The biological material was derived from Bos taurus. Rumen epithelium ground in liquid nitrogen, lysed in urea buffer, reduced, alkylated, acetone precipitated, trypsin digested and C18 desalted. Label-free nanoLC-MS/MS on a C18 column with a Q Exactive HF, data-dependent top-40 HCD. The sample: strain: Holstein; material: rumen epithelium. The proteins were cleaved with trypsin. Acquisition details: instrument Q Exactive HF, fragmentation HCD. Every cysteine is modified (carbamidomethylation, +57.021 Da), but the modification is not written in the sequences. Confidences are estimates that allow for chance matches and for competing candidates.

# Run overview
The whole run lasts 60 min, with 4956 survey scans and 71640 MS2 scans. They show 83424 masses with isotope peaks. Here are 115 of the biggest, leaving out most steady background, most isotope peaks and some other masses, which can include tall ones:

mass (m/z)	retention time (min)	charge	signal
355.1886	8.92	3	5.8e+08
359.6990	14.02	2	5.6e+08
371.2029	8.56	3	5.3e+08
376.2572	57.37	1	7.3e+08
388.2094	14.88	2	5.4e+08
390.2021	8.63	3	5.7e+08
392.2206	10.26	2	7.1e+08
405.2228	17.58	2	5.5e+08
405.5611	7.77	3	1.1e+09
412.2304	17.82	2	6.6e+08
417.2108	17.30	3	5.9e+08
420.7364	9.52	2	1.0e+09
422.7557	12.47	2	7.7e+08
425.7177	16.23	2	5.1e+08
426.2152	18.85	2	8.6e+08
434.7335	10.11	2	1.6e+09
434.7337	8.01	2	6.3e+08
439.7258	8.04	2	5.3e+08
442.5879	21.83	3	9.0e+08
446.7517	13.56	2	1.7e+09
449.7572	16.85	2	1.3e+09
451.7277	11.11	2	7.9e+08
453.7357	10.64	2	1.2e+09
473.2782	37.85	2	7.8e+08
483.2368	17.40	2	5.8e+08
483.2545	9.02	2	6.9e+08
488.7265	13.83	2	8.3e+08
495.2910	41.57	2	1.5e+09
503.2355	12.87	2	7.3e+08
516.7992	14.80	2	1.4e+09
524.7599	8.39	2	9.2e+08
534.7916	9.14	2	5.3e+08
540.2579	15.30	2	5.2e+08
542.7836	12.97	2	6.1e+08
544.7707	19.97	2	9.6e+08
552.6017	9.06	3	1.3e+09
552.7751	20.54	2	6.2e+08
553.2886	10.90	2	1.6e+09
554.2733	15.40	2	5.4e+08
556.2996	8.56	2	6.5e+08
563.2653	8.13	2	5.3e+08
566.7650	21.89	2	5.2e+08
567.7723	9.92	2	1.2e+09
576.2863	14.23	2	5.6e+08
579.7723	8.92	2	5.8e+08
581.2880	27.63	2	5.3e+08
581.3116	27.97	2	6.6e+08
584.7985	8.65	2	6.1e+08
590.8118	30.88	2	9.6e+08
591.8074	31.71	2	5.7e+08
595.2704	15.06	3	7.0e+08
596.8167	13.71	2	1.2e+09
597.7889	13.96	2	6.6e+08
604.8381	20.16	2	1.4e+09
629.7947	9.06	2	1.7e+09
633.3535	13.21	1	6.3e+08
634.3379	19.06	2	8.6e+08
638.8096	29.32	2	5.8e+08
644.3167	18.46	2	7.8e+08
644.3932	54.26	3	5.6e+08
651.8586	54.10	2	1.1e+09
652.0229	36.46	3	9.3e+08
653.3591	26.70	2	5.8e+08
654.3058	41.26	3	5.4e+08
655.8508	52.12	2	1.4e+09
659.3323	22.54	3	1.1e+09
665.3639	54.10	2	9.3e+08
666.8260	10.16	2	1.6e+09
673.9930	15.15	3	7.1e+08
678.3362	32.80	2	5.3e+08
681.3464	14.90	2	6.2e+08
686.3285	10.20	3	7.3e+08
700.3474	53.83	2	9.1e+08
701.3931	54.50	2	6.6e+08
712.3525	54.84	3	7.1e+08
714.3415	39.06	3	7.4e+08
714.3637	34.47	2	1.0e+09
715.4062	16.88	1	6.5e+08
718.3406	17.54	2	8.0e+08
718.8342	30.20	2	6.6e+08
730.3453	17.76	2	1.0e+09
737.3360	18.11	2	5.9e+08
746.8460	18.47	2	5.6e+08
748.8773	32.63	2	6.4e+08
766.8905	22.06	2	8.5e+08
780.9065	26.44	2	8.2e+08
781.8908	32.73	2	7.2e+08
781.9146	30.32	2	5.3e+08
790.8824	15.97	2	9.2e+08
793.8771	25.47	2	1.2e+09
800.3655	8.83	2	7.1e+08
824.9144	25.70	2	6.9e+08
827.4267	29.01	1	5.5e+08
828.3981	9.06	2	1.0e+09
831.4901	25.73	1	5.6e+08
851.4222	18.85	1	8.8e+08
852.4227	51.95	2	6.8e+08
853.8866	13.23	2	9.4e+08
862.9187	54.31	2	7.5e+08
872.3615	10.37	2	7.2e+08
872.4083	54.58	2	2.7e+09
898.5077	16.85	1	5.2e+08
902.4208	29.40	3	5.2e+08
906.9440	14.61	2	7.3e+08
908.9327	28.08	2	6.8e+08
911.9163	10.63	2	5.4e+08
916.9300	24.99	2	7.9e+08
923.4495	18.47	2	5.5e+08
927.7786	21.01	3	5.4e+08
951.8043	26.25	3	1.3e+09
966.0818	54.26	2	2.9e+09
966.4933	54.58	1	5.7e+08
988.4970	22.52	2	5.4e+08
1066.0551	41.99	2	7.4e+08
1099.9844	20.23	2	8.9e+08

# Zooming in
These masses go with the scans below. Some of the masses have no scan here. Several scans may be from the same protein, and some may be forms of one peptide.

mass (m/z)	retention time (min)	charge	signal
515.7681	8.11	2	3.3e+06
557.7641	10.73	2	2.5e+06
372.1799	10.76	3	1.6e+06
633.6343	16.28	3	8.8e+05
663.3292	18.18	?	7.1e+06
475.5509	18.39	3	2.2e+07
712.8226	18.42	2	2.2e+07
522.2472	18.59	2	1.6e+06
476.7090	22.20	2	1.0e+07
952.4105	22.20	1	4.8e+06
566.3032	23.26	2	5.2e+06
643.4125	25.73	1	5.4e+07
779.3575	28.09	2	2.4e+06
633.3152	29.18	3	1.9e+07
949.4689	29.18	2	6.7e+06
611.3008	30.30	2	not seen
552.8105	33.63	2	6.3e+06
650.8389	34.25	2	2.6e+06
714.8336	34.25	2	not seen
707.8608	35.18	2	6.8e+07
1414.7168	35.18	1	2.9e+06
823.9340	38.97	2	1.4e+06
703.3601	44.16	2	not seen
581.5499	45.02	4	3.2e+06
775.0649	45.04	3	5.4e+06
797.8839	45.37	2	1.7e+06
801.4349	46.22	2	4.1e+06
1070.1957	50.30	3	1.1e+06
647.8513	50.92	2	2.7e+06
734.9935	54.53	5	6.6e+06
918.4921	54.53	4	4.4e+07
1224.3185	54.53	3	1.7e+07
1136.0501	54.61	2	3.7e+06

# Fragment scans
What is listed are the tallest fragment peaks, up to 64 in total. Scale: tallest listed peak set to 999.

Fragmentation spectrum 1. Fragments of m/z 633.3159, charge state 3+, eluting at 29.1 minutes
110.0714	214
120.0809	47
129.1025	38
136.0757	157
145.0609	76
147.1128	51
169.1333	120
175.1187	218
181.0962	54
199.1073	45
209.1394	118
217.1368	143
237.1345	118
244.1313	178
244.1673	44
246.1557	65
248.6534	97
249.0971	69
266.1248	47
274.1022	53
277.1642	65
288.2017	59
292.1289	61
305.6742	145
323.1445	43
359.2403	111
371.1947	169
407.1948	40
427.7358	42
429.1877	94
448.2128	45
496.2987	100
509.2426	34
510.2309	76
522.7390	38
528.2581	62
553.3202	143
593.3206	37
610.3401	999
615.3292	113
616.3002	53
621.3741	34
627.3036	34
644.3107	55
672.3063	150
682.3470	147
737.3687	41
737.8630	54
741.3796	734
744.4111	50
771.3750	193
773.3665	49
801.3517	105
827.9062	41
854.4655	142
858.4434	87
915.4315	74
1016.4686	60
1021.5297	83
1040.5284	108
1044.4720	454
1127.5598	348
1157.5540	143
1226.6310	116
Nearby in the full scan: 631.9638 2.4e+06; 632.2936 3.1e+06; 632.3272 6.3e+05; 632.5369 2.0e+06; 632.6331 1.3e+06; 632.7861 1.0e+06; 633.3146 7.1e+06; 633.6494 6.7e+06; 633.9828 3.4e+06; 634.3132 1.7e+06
Proposed peptide: SGVYQHVSGEIMGGHAIR
Est. probability: 99%
Close rivals: n/a
Source protein: Cathepsin B (CTSB, P07688)
Fragment annotation: 175.12 y1 | 288.20 y2 | 359.24 y3 | 496.30 y4 | 248.65 y4++ | 553.32 y5 | 277.16 y5++ | 610.34 y6 | 305.67 y6++ | 741.38 y7 | 371.19 y7++ | 854.47 y8 | 427.74 y8++ | 1040.53 y10 | 1127.56 y11 | 1226.63 y12 | 682.35 y13++ | 827.91 y15++ | 145.06 b2 | 244.13 b3 | 407.19 b4 | 672.31 b6 | 771.38 b7 | 915.43 b9 | 1044.47 b10 | 522.74 b10++ | 1157.55 b11 | 593.32 y6-NH3 | 737.37 y14-H2O++ | 737.86 y14-NH3++ | 644.31 a6 | 209.14 internal HV-CO | 237.13 internal HV | 266.12 internal QH | 274.10 internal SGE | 292.13 internal YQ | 323.14 internal GGHA | 429.19 internal YQH | 528.26 internal VYQH | 110.07 imm. H | 136.08 imm. Y

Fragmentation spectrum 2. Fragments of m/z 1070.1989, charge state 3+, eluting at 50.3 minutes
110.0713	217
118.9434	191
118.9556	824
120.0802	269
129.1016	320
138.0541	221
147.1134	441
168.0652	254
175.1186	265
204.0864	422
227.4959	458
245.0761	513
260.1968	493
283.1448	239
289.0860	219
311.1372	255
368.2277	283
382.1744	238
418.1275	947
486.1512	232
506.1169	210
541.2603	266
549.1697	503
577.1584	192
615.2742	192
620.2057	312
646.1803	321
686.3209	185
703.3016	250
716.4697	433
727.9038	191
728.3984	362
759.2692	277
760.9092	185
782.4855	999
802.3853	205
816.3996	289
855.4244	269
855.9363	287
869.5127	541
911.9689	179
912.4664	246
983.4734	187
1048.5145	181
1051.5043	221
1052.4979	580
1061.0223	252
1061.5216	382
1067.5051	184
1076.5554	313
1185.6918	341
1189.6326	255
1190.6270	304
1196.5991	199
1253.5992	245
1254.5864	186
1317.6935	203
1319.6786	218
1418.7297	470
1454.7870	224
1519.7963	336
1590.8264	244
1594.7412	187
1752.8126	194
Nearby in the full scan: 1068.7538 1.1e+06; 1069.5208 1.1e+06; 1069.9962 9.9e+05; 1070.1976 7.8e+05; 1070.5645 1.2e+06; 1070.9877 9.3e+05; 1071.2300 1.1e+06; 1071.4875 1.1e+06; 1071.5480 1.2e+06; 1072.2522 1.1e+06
Proposed peptide: GKDEAMAIGGHWSPSLDGPDPEKDPFVLIK picked at isotope +2
Est. probability: 90%
Close rivals: n/a
Source protein: Cell division cycle and apoptosis regulator protein 1 (CCAR1, Q17R04)
Fragment annotation: 147.11 y1 | 260.20 y2 | 716.47 y6 | 1185.69 y10 | 1454.79 y13 | 727.90 y13++ | 703.30 b7 | 816.40 b8 | 1067.51 b11 | 1752.81 b17 | 129.10 y1-H2O | 283.14 b3-H2O | 110.07 imm. H | 120.08 imm. F

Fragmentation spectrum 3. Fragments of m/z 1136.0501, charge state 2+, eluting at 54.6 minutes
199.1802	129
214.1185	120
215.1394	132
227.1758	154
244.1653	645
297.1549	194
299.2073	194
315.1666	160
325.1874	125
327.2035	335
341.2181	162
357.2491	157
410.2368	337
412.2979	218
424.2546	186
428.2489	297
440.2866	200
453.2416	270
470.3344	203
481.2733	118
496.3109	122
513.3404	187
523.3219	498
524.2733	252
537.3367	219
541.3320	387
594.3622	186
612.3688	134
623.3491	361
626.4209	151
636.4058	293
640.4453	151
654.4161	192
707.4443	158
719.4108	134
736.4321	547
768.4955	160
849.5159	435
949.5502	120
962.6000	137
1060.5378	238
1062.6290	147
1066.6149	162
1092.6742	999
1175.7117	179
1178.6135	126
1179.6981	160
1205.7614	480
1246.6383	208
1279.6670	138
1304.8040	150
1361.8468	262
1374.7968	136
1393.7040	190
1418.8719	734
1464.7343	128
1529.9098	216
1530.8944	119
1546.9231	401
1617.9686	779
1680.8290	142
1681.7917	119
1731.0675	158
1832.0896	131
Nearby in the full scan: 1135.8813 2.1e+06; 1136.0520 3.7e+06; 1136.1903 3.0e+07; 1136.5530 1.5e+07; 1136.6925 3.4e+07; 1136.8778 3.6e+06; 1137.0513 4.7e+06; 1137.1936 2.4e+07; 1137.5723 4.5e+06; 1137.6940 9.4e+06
Proposed peptide: NFESLSEAFSVASAAAALSENR
Est. probability: 60%
Close rivals: none of these, 40%
Source protein: Dolichyl-diphosphooligosaccharide--protein glycosyltransferase subunit 2 (RPN2, Q3SZI6), if the peptide is right
Fragment annotation: 1060.54 y11 | 1246.64 y13 | 1393.70 y14 | 1464.73 y15 | 1680.83 y17
Likely co-fragmented peptide: LLGGVTIAQGGVLPNIQAVLLPK/2 at m/z 1136.19, with 227.18 b2 | 244.17 y2 | 341.22 b4 | 357.25 y3 | 440.29 b5 | 470.33 y4 | 541.33 b6 | 654.42 b7 | 768.50 y7 | 1092.67 y10 | 1205.76 y11 | 1361.85 y13 | 1418.87 y14 | 1546.92 y15 | 1617.97 y16 | 1832.09 y18

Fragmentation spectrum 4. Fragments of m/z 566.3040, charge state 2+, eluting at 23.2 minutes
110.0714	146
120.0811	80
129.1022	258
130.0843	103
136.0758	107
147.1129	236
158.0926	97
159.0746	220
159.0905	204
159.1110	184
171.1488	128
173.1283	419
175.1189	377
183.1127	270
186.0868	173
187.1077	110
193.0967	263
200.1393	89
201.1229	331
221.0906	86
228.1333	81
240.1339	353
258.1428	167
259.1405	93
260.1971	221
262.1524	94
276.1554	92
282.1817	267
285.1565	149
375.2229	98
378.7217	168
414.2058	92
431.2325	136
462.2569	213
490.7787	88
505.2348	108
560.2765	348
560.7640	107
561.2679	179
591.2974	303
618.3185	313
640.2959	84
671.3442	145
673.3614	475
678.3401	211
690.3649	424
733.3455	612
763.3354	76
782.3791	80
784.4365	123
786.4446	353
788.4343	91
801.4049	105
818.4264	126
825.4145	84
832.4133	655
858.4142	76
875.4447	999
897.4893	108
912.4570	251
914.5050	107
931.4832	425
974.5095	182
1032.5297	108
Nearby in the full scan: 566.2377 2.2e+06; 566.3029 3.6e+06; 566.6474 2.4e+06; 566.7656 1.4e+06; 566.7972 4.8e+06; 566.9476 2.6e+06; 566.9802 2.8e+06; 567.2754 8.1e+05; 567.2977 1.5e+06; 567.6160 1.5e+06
Proposed peptide: VTVVDINESR
Est. probability: 99%
Close rivals: n/a
Source protein: UDP-glucose 6-dehydrogenase (UGDH, P12378)
Fragment annotation: 175.12 y1 | 262.15 y2 | 505.23 y4 | 618.32 y5 | 733.35 y6 | 832.41 y7 | 931.48 y8 | 1032.53 y9 | 201.12 b2 | 158.09 y1-NH3 | 183.11 b2-H2O | 282.18 b3-H2O | 173.13 a2

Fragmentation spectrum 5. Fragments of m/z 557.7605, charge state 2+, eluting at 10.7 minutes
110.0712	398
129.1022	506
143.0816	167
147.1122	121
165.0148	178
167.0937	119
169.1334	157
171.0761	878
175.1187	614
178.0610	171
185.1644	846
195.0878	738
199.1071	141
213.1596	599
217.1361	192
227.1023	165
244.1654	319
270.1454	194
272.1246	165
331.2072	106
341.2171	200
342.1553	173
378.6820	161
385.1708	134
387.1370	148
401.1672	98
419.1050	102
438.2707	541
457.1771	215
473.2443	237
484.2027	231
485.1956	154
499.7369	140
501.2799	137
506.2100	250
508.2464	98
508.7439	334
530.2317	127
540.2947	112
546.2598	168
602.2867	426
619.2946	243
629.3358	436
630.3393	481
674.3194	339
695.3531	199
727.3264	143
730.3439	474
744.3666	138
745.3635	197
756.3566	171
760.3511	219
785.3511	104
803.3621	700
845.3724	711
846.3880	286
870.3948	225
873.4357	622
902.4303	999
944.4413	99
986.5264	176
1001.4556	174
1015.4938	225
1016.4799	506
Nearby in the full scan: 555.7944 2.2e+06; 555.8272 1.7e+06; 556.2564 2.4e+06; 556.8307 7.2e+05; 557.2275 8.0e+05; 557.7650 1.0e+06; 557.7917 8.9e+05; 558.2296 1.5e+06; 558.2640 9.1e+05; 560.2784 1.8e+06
Proposed peptide: LMNHLCGNR
Est. probability: 90%
Close rivals: n/a
Source protein: Extracellular matrix protein 1 (ECM1, A0ABI0P3X9)
Fragment annotation: 175.12 y1 | 506.21 y4 | 619.29 y5 | 756.36 y6 | 378.68 y6++ | 870.39 y7 | 1001.46 y8 | 385.17 b6++ | 217.14 a2 | 110.07 imm. H

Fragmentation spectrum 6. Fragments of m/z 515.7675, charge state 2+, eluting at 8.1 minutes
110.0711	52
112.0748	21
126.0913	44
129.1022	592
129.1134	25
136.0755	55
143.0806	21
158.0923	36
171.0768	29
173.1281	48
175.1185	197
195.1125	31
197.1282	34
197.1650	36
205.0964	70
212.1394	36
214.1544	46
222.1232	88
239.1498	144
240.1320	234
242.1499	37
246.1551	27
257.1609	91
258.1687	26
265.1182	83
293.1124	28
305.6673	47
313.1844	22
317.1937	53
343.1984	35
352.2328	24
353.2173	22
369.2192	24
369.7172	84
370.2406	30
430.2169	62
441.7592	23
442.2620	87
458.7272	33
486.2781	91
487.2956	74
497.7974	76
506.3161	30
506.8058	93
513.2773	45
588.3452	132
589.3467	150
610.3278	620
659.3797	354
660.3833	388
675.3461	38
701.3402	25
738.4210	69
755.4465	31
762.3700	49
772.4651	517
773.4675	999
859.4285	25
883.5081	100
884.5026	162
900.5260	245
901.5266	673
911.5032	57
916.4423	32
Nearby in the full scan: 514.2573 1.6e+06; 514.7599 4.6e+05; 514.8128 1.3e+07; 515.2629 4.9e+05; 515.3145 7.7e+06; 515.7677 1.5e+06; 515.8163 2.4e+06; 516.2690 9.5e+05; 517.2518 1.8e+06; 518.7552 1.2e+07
Proposed peptide: YEKPGSPPR
Est. probability: 99%
Close rivals: n/a
Source protein: Fibronectin (FN1, P07589)
Fragment annotation: 175.12 y1 | 369.22 y3 | 513.28 y5 | 610.33 y6 | 305.67 y6++ | 738.42 y7 | 369.72 y7++ | 293.11 b2 | 158.09 y1-NH3 | 265.12 a2 | 129.11 imm. R | 136.08 imm. Y

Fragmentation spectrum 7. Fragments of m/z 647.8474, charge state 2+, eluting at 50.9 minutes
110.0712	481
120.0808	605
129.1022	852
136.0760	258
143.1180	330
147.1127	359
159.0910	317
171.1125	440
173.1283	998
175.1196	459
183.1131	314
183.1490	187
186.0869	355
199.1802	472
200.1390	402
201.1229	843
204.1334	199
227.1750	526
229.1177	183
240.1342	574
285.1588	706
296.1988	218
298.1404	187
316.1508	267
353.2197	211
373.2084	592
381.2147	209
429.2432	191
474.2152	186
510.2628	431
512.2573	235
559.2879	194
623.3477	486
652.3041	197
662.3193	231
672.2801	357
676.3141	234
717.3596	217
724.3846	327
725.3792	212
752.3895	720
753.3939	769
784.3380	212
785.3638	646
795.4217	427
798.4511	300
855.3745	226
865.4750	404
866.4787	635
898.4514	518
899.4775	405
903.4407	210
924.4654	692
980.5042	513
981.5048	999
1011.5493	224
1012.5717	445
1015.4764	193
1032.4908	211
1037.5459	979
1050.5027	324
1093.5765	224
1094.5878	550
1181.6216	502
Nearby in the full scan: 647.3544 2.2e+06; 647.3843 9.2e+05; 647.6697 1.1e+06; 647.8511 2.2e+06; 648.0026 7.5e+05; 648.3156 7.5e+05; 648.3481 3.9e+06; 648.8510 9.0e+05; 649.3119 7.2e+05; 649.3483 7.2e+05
Proposed peptide: EKLEATINELI with a sodium ion in place of a proton (+21.982 Da); the site is not settled
Est. probability: 90%
Close rivals: n/a
Source protein: Thioredoxin (TXN, O97680)
Fragment annotation: 510.26 y4 | 623.35 y5 | 724.38 y6 | 795.42 y7 | 924.47 y8 | 1037.55 y9 | 899.48 b8 | 1050.50 b9 | 227.18 y2-H2O | 240.13 b2-H2O | 353.22 b3-H2O | 1032.49 b9-H2O

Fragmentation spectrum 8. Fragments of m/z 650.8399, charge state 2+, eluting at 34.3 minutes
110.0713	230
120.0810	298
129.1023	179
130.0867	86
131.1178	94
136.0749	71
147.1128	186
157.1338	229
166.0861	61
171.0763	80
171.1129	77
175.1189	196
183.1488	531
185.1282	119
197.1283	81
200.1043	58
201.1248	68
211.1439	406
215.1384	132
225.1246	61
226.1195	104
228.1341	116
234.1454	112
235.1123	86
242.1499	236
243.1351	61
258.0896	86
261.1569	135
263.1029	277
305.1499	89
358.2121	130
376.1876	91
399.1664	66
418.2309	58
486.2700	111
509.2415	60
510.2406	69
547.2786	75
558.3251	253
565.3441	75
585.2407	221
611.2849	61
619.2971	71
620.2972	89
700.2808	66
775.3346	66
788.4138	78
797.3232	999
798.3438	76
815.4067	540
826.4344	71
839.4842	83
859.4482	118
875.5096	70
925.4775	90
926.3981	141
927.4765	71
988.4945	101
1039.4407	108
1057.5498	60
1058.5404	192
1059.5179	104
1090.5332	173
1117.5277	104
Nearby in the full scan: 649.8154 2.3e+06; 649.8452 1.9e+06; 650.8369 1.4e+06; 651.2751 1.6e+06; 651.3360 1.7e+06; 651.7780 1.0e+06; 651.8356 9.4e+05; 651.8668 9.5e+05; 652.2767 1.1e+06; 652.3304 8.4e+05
Proposed peptide: PLFQPCPSLNK
Est. probability: 99%
Close rivals: n/a
Source protein: Hydroxyacyl-coenzyme A dehydrogenase, mitochondrial (HADH, F1N338)
Fragment annotation: 147.11 y1 | 261.16 y2 | 558.33 y5 | 815.41 y7 | 1090.53 y9 | 211.14 b2 | 358.21 b3 | 486.27 b4 | 129.10 y1-H2O | 130.09 y1-NH3 | 183.15 a2 | 120.08 imm. F

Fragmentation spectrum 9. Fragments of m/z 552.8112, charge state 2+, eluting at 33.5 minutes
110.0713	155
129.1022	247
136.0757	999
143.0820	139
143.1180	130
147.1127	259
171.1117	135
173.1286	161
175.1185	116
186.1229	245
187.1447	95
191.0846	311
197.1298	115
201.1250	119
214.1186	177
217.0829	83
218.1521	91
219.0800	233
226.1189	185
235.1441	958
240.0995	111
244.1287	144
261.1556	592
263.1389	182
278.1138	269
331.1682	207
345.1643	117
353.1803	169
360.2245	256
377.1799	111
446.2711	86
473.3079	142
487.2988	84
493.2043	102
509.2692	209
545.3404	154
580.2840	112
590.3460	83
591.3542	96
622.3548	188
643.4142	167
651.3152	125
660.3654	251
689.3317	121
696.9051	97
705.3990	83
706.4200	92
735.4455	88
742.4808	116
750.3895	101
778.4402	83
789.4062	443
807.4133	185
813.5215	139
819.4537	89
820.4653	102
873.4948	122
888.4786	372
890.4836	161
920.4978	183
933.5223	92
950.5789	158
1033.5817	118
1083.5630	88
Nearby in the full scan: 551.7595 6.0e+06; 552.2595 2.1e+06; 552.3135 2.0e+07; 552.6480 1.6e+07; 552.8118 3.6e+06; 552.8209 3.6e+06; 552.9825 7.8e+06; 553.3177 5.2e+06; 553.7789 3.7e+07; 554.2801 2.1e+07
Proposed peptide: LTANAFLAQR
Est. probability: 90%
Close rivals: n/a
Source protein: UDP-glucose 6-dehydrogenase (UGDH, P12378)
Fragment annotation: 175.12 y1 | 487.30 y4 | 705.40 y6 | 819.45 y7 | 890.48 y8 | 197.13 b2-H2O | 187.14 a2
Likely co-fragmented peptide: SMVEDVTGLR/2 at m/z 553.78, with 219.08 b2 | 446.27 y4 | 545.34 y5 | 660.37 y6 | 789.41 y7 | 888.48 y8

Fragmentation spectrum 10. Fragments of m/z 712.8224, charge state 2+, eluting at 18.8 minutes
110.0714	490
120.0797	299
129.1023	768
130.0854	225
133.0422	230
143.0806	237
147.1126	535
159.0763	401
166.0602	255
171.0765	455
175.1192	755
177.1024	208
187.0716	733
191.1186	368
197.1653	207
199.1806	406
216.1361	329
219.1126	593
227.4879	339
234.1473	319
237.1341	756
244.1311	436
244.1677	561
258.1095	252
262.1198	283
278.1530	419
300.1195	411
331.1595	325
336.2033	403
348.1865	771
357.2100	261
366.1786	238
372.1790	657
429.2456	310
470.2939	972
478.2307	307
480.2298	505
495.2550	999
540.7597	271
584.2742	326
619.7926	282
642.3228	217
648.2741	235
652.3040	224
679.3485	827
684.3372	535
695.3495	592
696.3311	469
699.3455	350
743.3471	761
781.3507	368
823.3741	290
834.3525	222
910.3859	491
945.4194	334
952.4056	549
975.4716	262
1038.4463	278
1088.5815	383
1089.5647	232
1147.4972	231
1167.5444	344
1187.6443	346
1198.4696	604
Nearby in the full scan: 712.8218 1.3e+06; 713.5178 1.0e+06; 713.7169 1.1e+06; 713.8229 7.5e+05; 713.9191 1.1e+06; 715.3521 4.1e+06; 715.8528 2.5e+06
Proposed peptide: GEASKEDIDMAMK
Est. probability: 99%
Close rivals: n/a
Source protein: Hydroxyacyl-coenzyme A dehydrogenase, mitochondrial (HADH, F1N338)
Fragment annotation: 147.11 y1 | 278.15 y2 | 480.23 y4 | 823.37 y7 | 952.41 y8 | 540.76 y9++ | 1167.54 y10 | 584.27 y10++ | 619.79 y11++ | 187.07 b2 | 258.11 b3 | 945.42 b9 | 1147.50 b11 | 129.10 y1-H2O | 130.09 y1-NH3 | 159.08 a2

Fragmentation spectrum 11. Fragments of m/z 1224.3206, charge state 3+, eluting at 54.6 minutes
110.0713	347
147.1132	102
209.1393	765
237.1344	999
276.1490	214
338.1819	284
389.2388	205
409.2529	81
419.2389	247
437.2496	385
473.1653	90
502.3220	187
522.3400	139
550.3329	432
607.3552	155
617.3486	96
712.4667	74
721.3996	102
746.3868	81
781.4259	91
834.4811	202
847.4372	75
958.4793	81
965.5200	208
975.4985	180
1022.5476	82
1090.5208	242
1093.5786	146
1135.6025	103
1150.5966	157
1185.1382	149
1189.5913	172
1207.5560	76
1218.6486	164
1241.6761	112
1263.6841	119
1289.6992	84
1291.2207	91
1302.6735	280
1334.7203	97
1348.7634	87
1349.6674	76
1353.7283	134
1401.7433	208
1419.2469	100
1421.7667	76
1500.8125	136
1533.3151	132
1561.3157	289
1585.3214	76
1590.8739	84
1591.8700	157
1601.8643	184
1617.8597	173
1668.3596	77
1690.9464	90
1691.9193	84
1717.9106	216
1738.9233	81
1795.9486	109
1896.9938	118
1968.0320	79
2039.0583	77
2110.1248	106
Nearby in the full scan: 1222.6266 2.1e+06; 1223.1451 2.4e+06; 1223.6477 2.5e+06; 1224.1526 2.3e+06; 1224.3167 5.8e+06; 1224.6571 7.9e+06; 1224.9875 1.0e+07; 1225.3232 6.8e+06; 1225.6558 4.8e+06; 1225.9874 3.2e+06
Proposed peptide: HVTVIGGGLMGAGIAQVAAATGHTVVLVDQTEDILEK
Est. probability: 99%
Close rivals: n/a
Source protein: Hydroxyacyl-coenzyme A dehydrogenase, mitochondrial (HADH, F1N338)
Fragment annotation: 147.11 y1 | 389.24 y3 | 502.32 y4 | 617.35 y5 | 746.39 y6 | 847.44 y7 | 975.50 y8 | 1090.52 y9 | 1189.59 y10 | 1302.67 y11 | 1401.74 y12 | 1500.81 y13 | 1601.86 y14 | 1738.92 y15 | 1795.95 y16 | 1896.99 y17 | 1968.03 y18 | 2039.06 y19 | 2110.12 y20 | 1289.70 y25++ | 1353.73 y27++ | 1419.25 y28++ | 1561.32 y32++ | 1617.86 y33++ | 1717.91 y35++ | 237.13 b2 | 338.18 b3 | 437.25 b4 | 550.33 b5 | 607.36 b6 | 721.40 b8 | 834.48 b9 | 965.52 b10 | 1022.55 b11 | 1093.58 b12 | 1150.60 b13 | 1263.68 b14 | 1334.72 b15 | 781.43 b17++ | 1135.60 b25++ | 1185.14 b26++ | 1241.68 b27++ | 1291.22 b28++ | 1585.32 b33++ | 958.48 y8-NH3 | 419.24 b4-H2O | 209.14 a2 | 409.25 a4 | 522.34 a5 | 1218.65 precursor-NH3+++ | 110.07 imm. H

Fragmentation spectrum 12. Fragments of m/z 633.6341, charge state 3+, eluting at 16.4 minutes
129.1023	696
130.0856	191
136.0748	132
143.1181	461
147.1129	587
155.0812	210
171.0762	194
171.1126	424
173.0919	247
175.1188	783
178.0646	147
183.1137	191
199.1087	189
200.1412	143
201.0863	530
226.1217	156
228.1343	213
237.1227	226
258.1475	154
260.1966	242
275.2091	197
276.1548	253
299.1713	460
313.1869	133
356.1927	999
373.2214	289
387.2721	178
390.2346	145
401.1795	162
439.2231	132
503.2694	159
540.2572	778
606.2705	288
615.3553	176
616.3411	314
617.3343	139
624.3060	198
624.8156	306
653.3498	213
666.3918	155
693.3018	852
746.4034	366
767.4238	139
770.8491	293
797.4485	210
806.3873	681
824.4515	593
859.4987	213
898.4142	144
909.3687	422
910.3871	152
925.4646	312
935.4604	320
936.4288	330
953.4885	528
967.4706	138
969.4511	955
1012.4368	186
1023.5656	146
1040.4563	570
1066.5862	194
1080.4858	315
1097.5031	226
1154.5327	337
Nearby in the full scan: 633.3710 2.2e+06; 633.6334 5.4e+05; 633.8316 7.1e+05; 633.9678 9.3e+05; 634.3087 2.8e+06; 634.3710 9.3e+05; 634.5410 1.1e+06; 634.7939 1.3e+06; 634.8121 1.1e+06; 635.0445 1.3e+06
Proposed peptide: TYDRDNSGMIDKNELK
Est. probability: 90%
Close rivals: n/a
Source protein: Programmed cell death protein 6 (PDCD6, A0AAA9T4F5)
Fragment annotation: 147.11 y1 | 260.20 y2 | 746.40 y6 | 624.82 y11++ | 909.37 b8 | 129.10 y1-H2O | 130.09 y1-NH3 | 237.12 a2 | 136.07 imm. Y
Likely co-fragmented peptide: AVQYLSSQDEK/2 at m/z 634.31, with 171.11 b2 | 276.15 y2 | 299.17 b3 | 606.27 y5 | 693.30 y6 | 806.39 y7 | 969.45 y8 | 1097.50 y9

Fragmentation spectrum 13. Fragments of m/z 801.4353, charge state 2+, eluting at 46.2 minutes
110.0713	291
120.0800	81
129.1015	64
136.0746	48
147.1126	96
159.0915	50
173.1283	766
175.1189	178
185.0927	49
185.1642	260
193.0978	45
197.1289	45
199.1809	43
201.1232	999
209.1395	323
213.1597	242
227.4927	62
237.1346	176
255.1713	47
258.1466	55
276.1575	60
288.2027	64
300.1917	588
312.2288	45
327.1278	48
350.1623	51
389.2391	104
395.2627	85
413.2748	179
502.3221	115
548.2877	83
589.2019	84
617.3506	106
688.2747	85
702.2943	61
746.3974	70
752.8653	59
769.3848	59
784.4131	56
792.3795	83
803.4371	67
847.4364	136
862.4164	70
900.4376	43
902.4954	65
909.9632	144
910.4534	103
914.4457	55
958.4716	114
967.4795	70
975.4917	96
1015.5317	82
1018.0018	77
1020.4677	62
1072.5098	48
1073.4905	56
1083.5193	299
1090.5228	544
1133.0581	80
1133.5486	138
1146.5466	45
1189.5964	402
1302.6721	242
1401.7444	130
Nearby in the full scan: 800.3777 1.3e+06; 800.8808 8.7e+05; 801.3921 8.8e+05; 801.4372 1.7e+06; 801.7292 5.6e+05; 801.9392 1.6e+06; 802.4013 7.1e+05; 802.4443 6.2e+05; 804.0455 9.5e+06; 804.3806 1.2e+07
Relative to scan 11, this peptide measures about 2069.08 Da lighter. Shared peaks include scan 11's y5, y6, y7, y8, y9, y10, y11 and y12.
Proposed peptide: TVVLVDQTEDILEK
Est. probability: 99%
Close rivals: n/a
Source protein: Hydroxyacyl-coenzyme A dehydrogenase, mitochondrial (HADH, F1N338)
Fragment annotation: 147.11 y1 | 276.16 y2 | 389.24 y3 | 502.32 y4 | 617.35 y5 | 746.40 y6 | 847.44 y7 | 975.49 y8 | 1090.52 y9 | 1189.60 y10 | 1302.67 y11 | 1401.74 y12 | 201.12 b2 | 300.19 b3 | 413.27 b4 | 129.10 y1-H2O | 258.15 y2-H2O | 958.47 y8-NH3 | 1072.51 y9-H2O | 1073.49 y9-NH3 | 395.26 b4-H2O | 1083.52 b10-NH3 | 173.13 a2 | 185.16 internal VL-CO | 213.16 internal VL | 312.23 internal VVL

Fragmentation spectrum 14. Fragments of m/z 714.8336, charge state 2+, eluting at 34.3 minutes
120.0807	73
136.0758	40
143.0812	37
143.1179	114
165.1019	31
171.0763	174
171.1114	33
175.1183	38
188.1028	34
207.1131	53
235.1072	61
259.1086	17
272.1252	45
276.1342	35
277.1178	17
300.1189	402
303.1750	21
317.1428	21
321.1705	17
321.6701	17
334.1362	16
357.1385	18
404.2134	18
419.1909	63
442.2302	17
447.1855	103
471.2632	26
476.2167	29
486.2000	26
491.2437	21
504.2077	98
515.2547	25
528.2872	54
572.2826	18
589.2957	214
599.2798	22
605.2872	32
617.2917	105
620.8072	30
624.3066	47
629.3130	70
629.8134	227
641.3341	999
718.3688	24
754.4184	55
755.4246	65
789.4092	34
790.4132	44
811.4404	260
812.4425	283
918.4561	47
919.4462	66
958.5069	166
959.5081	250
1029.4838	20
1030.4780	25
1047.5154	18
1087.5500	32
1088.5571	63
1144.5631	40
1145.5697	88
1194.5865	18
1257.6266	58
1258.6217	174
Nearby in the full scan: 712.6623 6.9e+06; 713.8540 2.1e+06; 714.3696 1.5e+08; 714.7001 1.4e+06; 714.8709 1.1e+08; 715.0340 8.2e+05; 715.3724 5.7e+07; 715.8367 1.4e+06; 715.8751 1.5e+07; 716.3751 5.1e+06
Proposed peptide: YAFQ[Deamidated]EALNSAGEK
Est. probability: 80%
Close rivals: none of these, 20%
Source protein: Thioredoxin (TXN, O97680), if the peptide is right
Fragment annotation: 404.21 y4 | 491.24 y5 | 605.29 y6 | 718.37 y7 | 789.41 y8 | 918.46 y9 | 1047.52 y10 | 1194.59 y11 | 235.11 b2 | 1029.48 y10-H2O | 1030.48 y10-NH3 | 515.25 y10-H2O++ | 624.31 y12-H2O++ | 207.11 a2 | 120.08 imm. F | 136.08 imm. Y

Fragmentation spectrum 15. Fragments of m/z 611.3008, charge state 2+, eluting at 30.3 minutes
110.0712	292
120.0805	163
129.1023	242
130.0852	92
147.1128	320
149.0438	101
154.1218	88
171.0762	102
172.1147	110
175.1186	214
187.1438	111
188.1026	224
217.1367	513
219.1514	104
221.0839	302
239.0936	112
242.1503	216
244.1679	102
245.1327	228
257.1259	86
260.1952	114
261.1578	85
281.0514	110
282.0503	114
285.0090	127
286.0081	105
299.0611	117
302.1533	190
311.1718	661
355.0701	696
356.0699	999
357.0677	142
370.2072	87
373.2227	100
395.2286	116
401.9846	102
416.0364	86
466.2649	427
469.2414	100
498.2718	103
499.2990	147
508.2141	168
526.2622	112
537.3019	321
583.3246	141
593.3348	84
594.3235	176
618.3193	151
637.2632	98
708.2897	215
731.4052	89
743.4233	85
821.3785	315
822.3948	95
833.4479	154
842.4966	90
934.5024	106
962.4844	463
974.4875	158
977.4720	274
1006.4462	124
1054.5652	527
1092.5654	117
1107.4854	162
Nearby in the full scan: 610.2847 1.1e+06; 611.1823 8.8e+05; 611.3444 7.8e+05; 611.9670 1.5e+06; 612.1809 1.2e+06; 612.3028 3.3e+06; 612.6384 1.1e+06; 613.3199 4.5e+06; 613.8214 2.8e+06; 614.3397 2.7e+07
Proposed peptide: MLGVLAESCGGK
Est. probability: 99%
Close rivals: n/a
Source protein: Probable threonine--tRNA ligase, cytoplasmic (TARS2, F1MX06)
Fragment annotation: 147.11 y1 | 261.16 y3 | 508.21 y5 | 637.26 y6 | 708.29 y7 | 821.38 y8 | 977.47 y10 | 245.13 b2 | 302.15 b3 | 129.10 y1-H2O | 130.09 y1-NH3 | 217.14 a2
Likely co-fragmented peptide: GDQENVHPDVMLVQPR/3 at m/z 611.97, with 175.12 y1 | 499.30 y4 | 743.42 y6 | 842.50 y7 | 1054.57 y9

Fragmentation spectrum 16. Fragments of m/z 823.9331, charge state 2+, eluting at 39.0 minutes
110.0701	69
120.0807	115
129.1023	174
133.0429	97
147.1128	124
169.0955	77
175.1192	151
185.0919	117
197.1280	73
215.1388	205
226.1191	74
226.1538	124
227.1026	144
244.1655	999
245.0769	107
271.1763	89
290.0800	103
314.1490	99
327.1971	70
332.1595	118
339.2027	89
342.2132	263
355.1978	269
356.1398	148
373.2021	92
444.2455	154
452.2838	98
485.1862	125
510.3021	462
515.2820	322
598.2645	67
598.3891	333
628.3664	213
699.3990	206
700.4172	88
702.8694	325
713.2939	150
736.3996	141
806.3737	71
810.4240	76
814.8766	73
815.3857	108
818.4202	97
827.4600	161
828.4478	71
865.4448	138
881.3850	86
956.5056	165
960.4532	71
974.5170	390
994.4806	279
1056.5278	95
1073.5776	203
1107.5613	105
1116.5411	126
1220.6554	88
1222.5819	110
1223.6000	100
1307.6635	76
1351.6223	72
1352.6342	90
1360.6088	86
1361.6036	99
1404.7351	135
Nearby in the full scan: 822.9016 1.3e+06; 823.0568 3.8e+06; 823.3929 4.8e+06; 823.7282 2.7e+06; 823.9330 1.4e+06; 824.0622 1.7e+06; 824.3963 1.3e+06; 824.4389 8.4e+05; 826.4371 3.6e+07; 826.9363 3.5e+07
Proposed peptide: ELPSFVGKVDEEGLK
Est. probability: 90%
Close rivals: n/a
Source protein: Protein S100 (S100A2, A0AAA9THS6)
Fragment annotation: 147.11 y1 | 974.52 y9 | 1073.58 y10 | 1220.66 y11 | 1307.66 y12 | 1404.74 y13 | 702.87 y13++ | 129.10 y1-H2O | 956.51 y9-H2O | 215.14 a2 | 120.08 imm. F
Likely co-fragmented peptide: KAAAPAPEEELDECEQALAAEPK/3 at m/z 823.06, with 244.17 y2 | 271.18 b3 | 342.21 b4 | 444.25 y4 | 510.30 b6 | 515.28 y5 | 628.37 y6 | 699.40 y7 | 736.40 b8 | 827.46 y8 | 865.44 b9 | 994.48 b10 | 1107.56 b11 | 1116.54 y10 | 1360.61 y12

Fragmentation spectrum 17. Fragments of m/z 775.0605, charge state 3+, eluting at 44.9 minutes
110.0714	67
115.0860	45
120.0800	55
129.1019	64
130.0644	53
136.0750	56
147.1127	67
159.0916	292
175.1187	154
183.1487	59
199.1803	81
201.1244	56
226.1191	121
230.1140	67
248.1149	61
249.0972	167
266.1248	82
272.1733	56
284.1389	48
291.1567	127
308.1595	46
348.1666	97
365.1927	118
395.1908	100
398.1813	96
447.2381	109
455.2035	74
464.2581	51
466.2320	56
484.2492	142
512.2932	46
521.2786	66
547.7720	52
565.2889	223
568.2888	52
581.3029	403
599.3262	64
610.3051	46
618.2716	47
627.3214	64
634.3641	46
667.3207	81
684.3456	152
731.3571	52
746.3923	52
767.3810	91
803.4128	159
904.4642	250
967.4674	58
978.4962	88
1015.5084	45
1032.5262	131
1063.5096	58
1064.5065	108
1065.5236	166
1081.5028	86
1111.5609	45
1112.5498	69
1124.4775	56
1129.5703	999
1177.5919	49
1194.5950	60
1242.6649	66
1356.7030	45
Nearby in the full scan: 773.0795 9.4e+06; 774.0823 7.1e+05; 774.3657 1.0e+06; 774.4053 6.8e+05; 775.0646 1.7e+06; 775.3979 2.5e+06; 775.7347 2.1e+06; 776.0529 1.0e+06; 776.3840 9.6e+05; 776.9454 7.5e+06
Proposed peptide: QHVVYGPWNLPQTGFSHLSR
Est. probability: 99%
Close rivals: n/a
Source protein: Extracellular matrix protein 1 (ECM1, A0ABI0P3X9)
Fragment annotation: 175.12 y1 | 512.29 y4 | 599.33 y5 | 746.39 y6 | 803.41 y7 | 904.46 y8 | 1032.53 y9 | 1129.57 y10 | 565.29 y10++ | 1242.66 y11 | 1356.70 y12 | 266.12 b2 | 365.19 b3 | 464.26 b4 | 627.32 b5 | 684.35 b6 | 967.47 b8 | 484.25 b8++ | 1194.60 b10 | 291.16 y5-H2O++ | 1015.51 y9-NH3 | 1111.56 y10-H2O | 1112.55 y10-NH3 | 248.11 b2-H2O | 249.10 b2-NH3 | 348.17 b3-NH3 | 447.24 b4-NH3 | 610.31 b5-NH3 | 667.32 b6-NH3 | 1063.51 b9-H2O | 1064.51 b9-NH3 | 1177.59 b10-NH3 | 201.12 internal LS | 226.12 internal PQ | 230.11 internal QT | 284.14 internal PW | 398.18 internal PWN | 455.20 internal GPWN | 110.07 imm. H | 120.08 imm. F | 136.08 imm. Y | 159.09 imm. W

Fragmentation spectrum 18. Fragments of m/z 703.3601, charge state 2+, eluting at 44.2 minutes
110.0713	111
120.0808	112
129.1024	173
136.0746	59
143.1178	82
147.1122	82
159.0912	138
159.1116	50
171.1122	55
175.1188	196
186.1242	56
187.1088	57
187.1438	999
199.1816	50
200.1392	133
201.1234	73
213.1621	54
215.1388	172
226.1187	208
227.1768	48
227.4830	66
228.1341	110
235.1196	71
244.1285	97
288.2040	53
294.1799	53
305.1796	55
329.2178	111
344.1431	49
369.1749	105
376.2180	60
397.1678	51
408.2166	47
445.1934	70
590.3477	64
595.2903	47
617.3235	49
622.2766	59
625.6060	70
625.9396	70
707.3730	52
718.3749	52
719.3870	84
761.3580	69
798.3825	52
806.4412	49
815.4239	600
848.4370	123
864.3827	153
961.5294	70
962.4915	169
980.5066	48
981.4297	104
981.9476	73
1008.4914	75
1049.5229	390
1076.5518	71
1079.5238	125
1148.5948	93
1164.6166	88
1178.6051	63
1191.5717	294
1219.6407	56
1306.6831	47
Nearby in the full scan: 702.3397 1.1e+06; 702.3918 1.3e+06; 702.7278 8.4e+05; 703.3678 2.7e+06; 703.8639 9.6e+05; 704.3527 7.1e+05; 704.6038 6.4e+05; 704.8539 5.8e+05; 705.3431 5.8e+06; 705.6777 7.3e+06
Proposed peptide: VSGISFPTAEELR
Est. probability: 90%
Close rivals: n/a
Source protein: Probable threonine--tRNA ligase, cytoplasmic (TARS2, F1MX06)
Fragment annotation: 175.12 y1 | 288.20 y2 | 617.32 y5 | 718.37 y6 | 815.42 y7 | 408.22 y7++ | 962.49 y8 | 1049.52 y9 | 1219.64 y11 | 1306.68 y12 | 187.11 b2 | 244.13 b3 | 226.12 b3-H2O | 159.11 a2 | 120.08 imm. F

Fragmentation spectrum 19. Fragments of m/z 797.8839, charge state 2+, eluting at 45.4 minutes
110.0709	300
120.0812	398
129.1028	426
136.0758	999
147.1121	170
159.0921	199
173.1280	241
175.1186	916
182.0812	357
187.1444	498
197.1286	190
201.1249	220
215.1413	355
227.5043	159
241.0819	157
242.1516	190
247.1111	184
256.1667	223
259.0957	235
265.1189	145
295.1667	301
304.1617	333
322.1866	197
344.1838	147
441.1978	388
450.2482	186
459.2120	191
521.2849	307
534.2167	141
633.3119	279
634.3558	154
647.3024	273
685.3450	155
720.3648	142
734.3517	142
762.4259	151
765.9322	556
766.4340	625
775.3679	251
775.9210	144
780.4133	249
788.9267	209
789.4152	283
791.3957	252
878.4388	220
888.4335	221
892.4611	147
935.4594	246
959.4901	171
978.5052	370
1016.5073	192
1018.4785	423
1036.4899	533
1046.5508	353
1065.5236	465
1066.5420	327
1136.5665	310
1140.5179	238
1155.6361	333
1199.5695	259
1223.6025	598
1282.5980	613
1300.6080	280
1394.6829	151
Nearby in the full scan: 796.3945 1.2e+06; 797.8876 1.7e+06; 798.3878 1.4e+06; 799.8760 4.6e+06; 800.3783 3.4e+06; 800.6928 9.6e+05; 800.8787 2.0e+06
Proposed peptide: KLEFDSASGTYTLY
Est. probability: 99%
Close rivals: n/a
Source protein: Dolichyl-diphosphooligosaccharide--protein glycosyltransferase subunit 2 (RPN2, Q3SZI6)
Fragment annotation: 182.08 y1 | 295.17 y2 | 633.31 b5 | 720.36 b6 | 791.40 b7 | 878.44 b8 | 935.46 b9 | 1036.49 b10 | 1199.57 b11 | 1300.61 b12 | 1018.48 b10-H2O | 1282.60 b12-H2O | 120.08 imm. F | 136.08 imm. Y

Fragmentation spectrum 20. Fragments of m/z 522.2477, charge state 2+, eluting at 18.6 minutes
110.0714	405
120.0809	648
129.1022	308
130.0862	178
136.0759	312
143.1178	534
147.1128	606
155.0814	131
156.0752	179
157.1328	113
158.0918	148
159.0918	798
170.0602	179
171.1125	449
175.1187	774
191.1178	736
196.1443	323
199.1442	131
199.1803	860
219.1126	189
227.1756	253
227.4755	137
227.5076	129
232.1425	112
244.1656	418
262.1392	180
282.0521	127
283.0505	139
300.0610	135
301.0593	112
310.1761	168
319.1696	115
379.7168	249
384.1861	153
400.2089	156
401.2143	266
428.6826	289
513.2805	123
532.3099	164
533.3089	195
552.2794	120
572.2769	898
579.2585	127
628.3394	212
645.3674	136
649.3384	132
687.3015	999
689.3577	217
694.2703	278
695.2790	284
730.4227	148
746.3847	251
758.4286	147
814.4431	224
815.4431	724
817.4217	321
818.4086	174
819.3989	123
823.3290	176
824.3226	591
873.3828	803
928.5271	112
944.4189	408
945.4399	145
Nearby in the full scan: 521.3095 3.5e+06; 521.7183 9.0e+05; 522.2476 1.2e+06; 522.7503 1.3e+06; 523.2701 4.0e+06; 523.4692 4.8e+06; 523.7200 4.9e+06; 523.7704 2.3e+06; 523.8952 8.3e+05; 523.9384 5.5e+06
Proposed peptide: VAWDGNPER
Est. probability: 99%
Close rivals: n/a
Source protein: Myelin protein zero-like protein 2 (MPZL2, Q5EAB0)
Fragment annotation: 175.12 y1 | 401.21 y3 | 572.28 y5 | 687.30 y6 | 873.38 y7 | 944.42 y8 | 171.11 b2 | 158.09 y1-NH3 | 384.19 y3-NH3 | 428.68 y7-NH3++ | 143.12 a2 | 159.09 imm. W

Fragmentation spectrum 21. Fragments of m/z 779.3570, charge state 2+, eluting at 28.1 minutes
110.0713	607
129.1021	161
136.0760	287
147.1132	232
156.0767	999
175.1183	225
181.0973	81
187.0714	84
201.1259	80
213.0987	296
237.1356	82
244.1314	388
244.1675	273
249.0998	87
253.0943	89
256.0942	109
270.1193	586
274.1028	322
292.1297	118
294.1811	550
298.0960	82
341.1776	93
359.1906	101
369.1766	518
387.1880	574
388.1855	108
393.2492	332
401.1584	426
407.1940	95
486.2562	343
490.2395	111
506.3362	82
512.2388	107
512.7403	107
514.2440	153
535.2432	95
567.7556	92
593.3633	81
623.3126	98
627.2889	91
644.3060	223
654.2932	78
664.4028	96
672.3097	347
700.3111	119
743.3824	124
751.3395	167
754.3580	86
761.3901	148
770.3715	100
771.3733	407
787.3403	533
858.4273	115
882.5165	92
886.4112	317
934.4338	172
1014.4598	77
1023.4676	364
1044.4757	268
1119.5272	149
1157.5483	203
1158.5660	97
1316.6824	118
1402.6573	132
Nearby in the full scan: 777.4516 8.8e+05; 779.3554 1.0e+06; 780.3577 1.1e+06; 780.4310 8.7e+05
Against scan 1, the neutral mass is about 340.23 Da lighter. Shared peaks include that scan's b3, b4, b6, b7, b10 and b11. Moved by the same mass: that scan's y4 to 156.08 (y1 here), y5 to 213.10 (y2 here), y6 to 270.12 (y3 here), y7 to 401.16 (y4 here), y8 to 514.24 (y5 here).
Proposed peptide: SGVYQHVSGEIMGGH
Est. probability: 99%
Close rivals: n/a
Source protein: Cathepsin B (CTSB, P07688)
Fragment annotation: 156.08 y1 | 213.10 y2 | 270.12 y3 | 401.16 y4 | 514.24 y5 | 700.31 y7 | 787.34 y8 | 886.41 y9 | 1023.47 y10 | 512.24 y10++ | 244.13 b3 | 407.19 b4 | 535.24 b5 | 672.31 b6 | 771.37 b7 | 1044.48 b10 | 1157.55 b11 | 1402.66 b14 | 567.76 y11-NH3++ | 654.29 b6-H2O | 754.36 b7-NH3 | 743.38 a7 | 187.07 internal GE | 237.14 internal HV | 256.09 internal SGE-H2O | 274.10 internal SGE | 292.13 internal YQ | 387.19 internal SGEI | 110.07 imm. H | 136.08 imm. Y | 512.74 y10++ iso1

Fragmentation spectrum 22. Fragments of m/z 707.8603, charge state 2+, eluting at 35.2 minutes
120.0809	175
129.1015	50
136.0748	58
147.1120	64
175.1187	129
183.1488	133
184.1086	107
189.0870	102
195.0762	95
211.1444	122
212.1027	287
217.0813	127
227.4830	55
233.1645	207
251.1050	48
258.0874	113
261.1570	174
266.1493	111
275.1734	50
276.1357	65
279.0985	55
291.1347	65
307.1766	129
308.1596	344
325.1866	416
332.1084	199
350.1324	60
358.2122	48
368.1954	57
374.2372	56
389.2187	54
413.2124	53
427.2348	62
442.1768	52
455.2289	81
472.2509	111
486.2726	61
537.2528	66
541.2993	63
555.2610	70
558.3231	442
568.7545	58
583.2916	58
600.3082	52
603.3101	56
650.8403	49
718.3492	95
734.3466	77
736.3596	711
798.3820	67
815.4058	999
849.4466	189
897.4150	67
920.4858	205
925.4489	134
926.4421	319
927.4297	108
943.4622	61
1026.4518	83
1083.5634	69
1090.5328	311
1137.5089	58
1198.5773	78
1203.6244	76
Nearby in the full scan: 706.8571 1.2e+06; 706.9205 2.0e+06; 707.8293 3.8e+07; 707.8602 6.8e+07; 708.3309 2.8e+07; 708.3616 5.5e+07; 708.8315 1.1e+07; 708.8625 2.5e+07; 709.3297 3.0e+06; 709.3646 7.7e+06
Relative to scan 8, the neutral mass is about 114.04 Da heavier. Shared peaks include that scan's y1, y2, y5, y7 and y9. Moved by the same mass: that scan's b2 to 325.19 (b3 here), b3 to 472.25 (b4 here), b4 to 600.31 (b5 here).
Proposed peptide: NPLFQPCPSLNK
Est. probability: 99%
Close rivals: n/a
Source protein: Hydroxyacyl-coenzyme A dehydrogenase, mitochondrial (HADH, F1N338)
Fragment annotation: 147.11 y1 | 261.16 y2 | 374.24 y3 | 558.32 y5 | 718.35 y6 | 815.41 y7 | 943.46 y8 | 1090.53 y9 | 1203.62 y10 | 650.84 y11++ | 212.10 b2 | 325.19 b3 | 472.25 b4 | 600.31 b5 | 129.10 y1-H2O | 541.30 y5-NH3 | 798.38 y7-NH3 | 925.45 y8-H2O | 926.44 y8-NH3 | 537.25 y9-NH3++ | 195.08 b2-NH3 | 307.18 b3-H2O | 308.16 b3-NH3 | 455.23 b4-NH3 | 583.29 b5-NH3 | 184.11 a2 | 183.15 internal PL-CO | 211.14 internal PL | 276.14 internal FQ | 358.21 internal PLF | 389.22 internal LFQ | 442.18 internal PCPS | 486.27 internal PLFQ | 555.26 internal PCPSL | 120.08 imm. F
Likely co-fragmented peptide: SEDYALPSYVDR/2 at m/z 707.83, with 175.12 y1 | 217.08 b2 | 332.11 b3 | 736.36 y6 | 849.45 y7 | 920.49 y8 | 1198.58 y10

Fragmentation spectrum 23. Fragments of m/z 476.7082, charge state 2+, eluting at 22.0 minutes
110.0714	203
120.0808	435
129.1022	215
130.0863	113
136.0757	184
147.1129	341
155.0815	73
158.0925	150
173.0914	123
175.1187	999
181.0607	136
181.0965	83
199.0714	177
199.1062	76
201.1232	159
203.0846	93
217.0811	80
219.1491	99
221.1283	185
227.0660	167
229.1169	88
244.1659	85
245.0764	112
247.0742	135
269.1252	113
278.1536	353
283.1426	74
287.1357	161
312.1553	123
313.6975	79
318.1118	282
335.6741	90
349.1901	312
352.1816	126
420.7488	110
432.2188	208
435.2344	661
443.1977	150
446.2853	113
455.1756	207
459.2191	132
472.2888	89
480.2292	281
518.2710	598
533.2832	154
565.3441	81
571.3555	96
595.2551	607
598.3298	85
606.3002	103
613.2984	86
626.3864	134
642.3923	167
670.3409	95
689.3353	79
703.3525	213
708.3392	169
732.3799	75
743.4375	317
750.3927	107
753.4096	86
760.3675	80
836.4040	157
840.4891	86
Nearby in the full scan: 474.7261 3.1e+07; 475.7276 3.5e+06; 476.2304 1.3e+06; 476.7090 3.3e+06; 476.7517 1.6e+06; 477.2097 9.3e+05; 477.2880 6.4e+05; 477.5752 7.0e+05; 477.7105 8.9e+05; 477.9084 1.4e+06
Compared with scan 10, this peptide measures about 472.23 Da lighter. Shared peaks include that scan's y1, y2 and y4.
Proposed peptide: EDIDMAMK
Est. probability: 99%
Close rivals: n/a
Source protein: Hydroxyacyl-coenzyme A dehydrogenase, mitochondrial (HADH, F1N338)
Fragment annotation: 147.11 y1 | 278.15 y2 | 349.19 y3 | 480.23 y4 | 595.26 y5 | 708.34 y6 | 245.08 b2 | 129.10 y1-H2O | 130.09 y1-NH3 | 227.07 b2-H2O | 455.18 b4-H2O | 217.08 a2 | 318.11 internal DMA
Likely co-fragmented peptide: RGNDVAFHFNPR/3 at m/z 477.24, with 175.12 y1 | 443.20 b4 | 533.28 y4 | 670.34 y5 | 760.37 b7

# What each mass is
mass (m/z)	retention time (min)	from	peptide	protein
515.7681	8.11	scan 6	YEKPGSPPR	FN1
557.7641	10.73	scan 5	LMNHLCGNR	ECM1
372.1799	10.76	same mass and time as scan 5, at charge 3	LMNHLCGNR	ECM1
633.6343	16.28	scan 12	TYDRDNSGMIDKNELK	PDCD6
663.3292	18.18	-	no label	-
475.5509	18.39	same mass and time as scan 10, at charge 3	GEASKEDIDMAMK	HADH
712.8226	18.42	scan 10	GEASKEDIDMAMK	HADH
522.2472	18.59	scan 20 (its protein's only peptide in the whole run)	VAWDGNPER	MPZL2 (rests on one peptide)
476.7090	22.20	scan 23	EDIDMAMK	HADH
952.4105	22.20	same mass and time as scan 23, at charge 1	EDIDMAMK	HADH
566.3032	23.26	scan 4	VTVVDINESR	UGDH
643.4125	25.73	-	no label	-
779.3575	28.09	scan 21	SGVYQHVSGEIMGGH	CTSB
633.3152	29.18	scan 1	SGVYQHVSGEIMGGHAIR	CTSB
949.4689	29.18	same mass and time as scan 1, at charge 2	SGVYQHVSGEIMGGHAIR	CTSB
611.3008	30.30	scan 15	MLGVLAESCGGK	TARS2
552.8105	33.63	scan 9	LTANAFLAQR	UGDH
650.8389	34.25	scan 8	PLFQPCPSLNK	HADH
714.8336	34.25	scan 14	YAFQ[Deamidated]EALNSAGEK (uncertain)	TXN, if the peptide is right
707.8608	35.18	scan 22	NPLFQPCPSLNK	HADH
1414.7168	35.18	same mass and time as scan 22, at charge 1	NPLFQPCPSLNK	HADH
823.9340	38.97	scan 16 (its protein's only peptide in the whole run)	ELPSFVGKVDEEGLK	S100A2 (rests on one peptide)
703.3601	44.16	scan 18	VSGISFPTAEELR	TARS2
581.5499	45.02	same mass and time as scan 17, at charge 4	QHVVYGPWNLPQTGFSHLSR	ECM1
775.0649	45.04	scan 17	QHVVYGPWNLPQTGFSHLSR	ECM1
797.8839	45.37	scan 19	KLEFDSASGTYTLY	RPN2
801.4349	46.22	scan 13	TVVLVDQTEDILEK	HADH
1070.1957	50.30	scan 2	GKDEAMAIGGHWSPSLDGPDPEKDPFVLIK picked at isotope +2	CCAR1
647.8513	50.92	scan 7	EKLEATINELI + a sodium ion in place of a proton (+21.982 Da) (site open)	TXN
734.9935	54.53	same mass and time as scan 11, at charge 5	HVTVIGGGLMGAGIAQVAAATGHTVVLVDQTEDILEK	HADH
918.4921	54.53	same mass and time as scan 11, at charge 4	HVTVIGGGLMGAGIAQVAAATGHTVVLVDQTEDILEK	HADH
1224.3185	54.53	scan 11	HVTVIGGGLMGAGIAQVAAATGHTVVLVDQTEDILEK	HADH
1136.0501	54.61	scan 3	NFESLSEAFSVASAAAALSENR (uncertain)	RPN2, if the peptide is right

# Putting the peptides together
- Scans 1 and 21: 2 peptides of Cathepsin B (CTSB, P07688). These scans cover residues 264-281 of its 335 residues.
- Scans 4 and 9: 2 peptides of UDP-glucose 6-dehydrogenase (UGDH, P12378). These scans cover residues 32-41 and 221-230 of its 494 residues.
- Scans 5 and 17: 2 peptides of Extracellular matrix protein 1 (ECM1, A0ABI0P3X9). These scans cover residues 220-239 and 455-463 of its 574 residues.
- Scans 8, 10, 11, 13, 22 and 23: 6 peptides of Hydroxyacyl-coenzyme A dehydrogenase, mitochondrial (HADH, F1N338). These scans cover residues 29-65, 237-249 and 284-295 of its 314 residues.
- Scans 15 and 18: 2 peptides of Probable threonine--tRNA ligase, cytoplasmic (TARS2, F1MX06). These scans cover residues 299-311 and 618-629 of its 741 residues.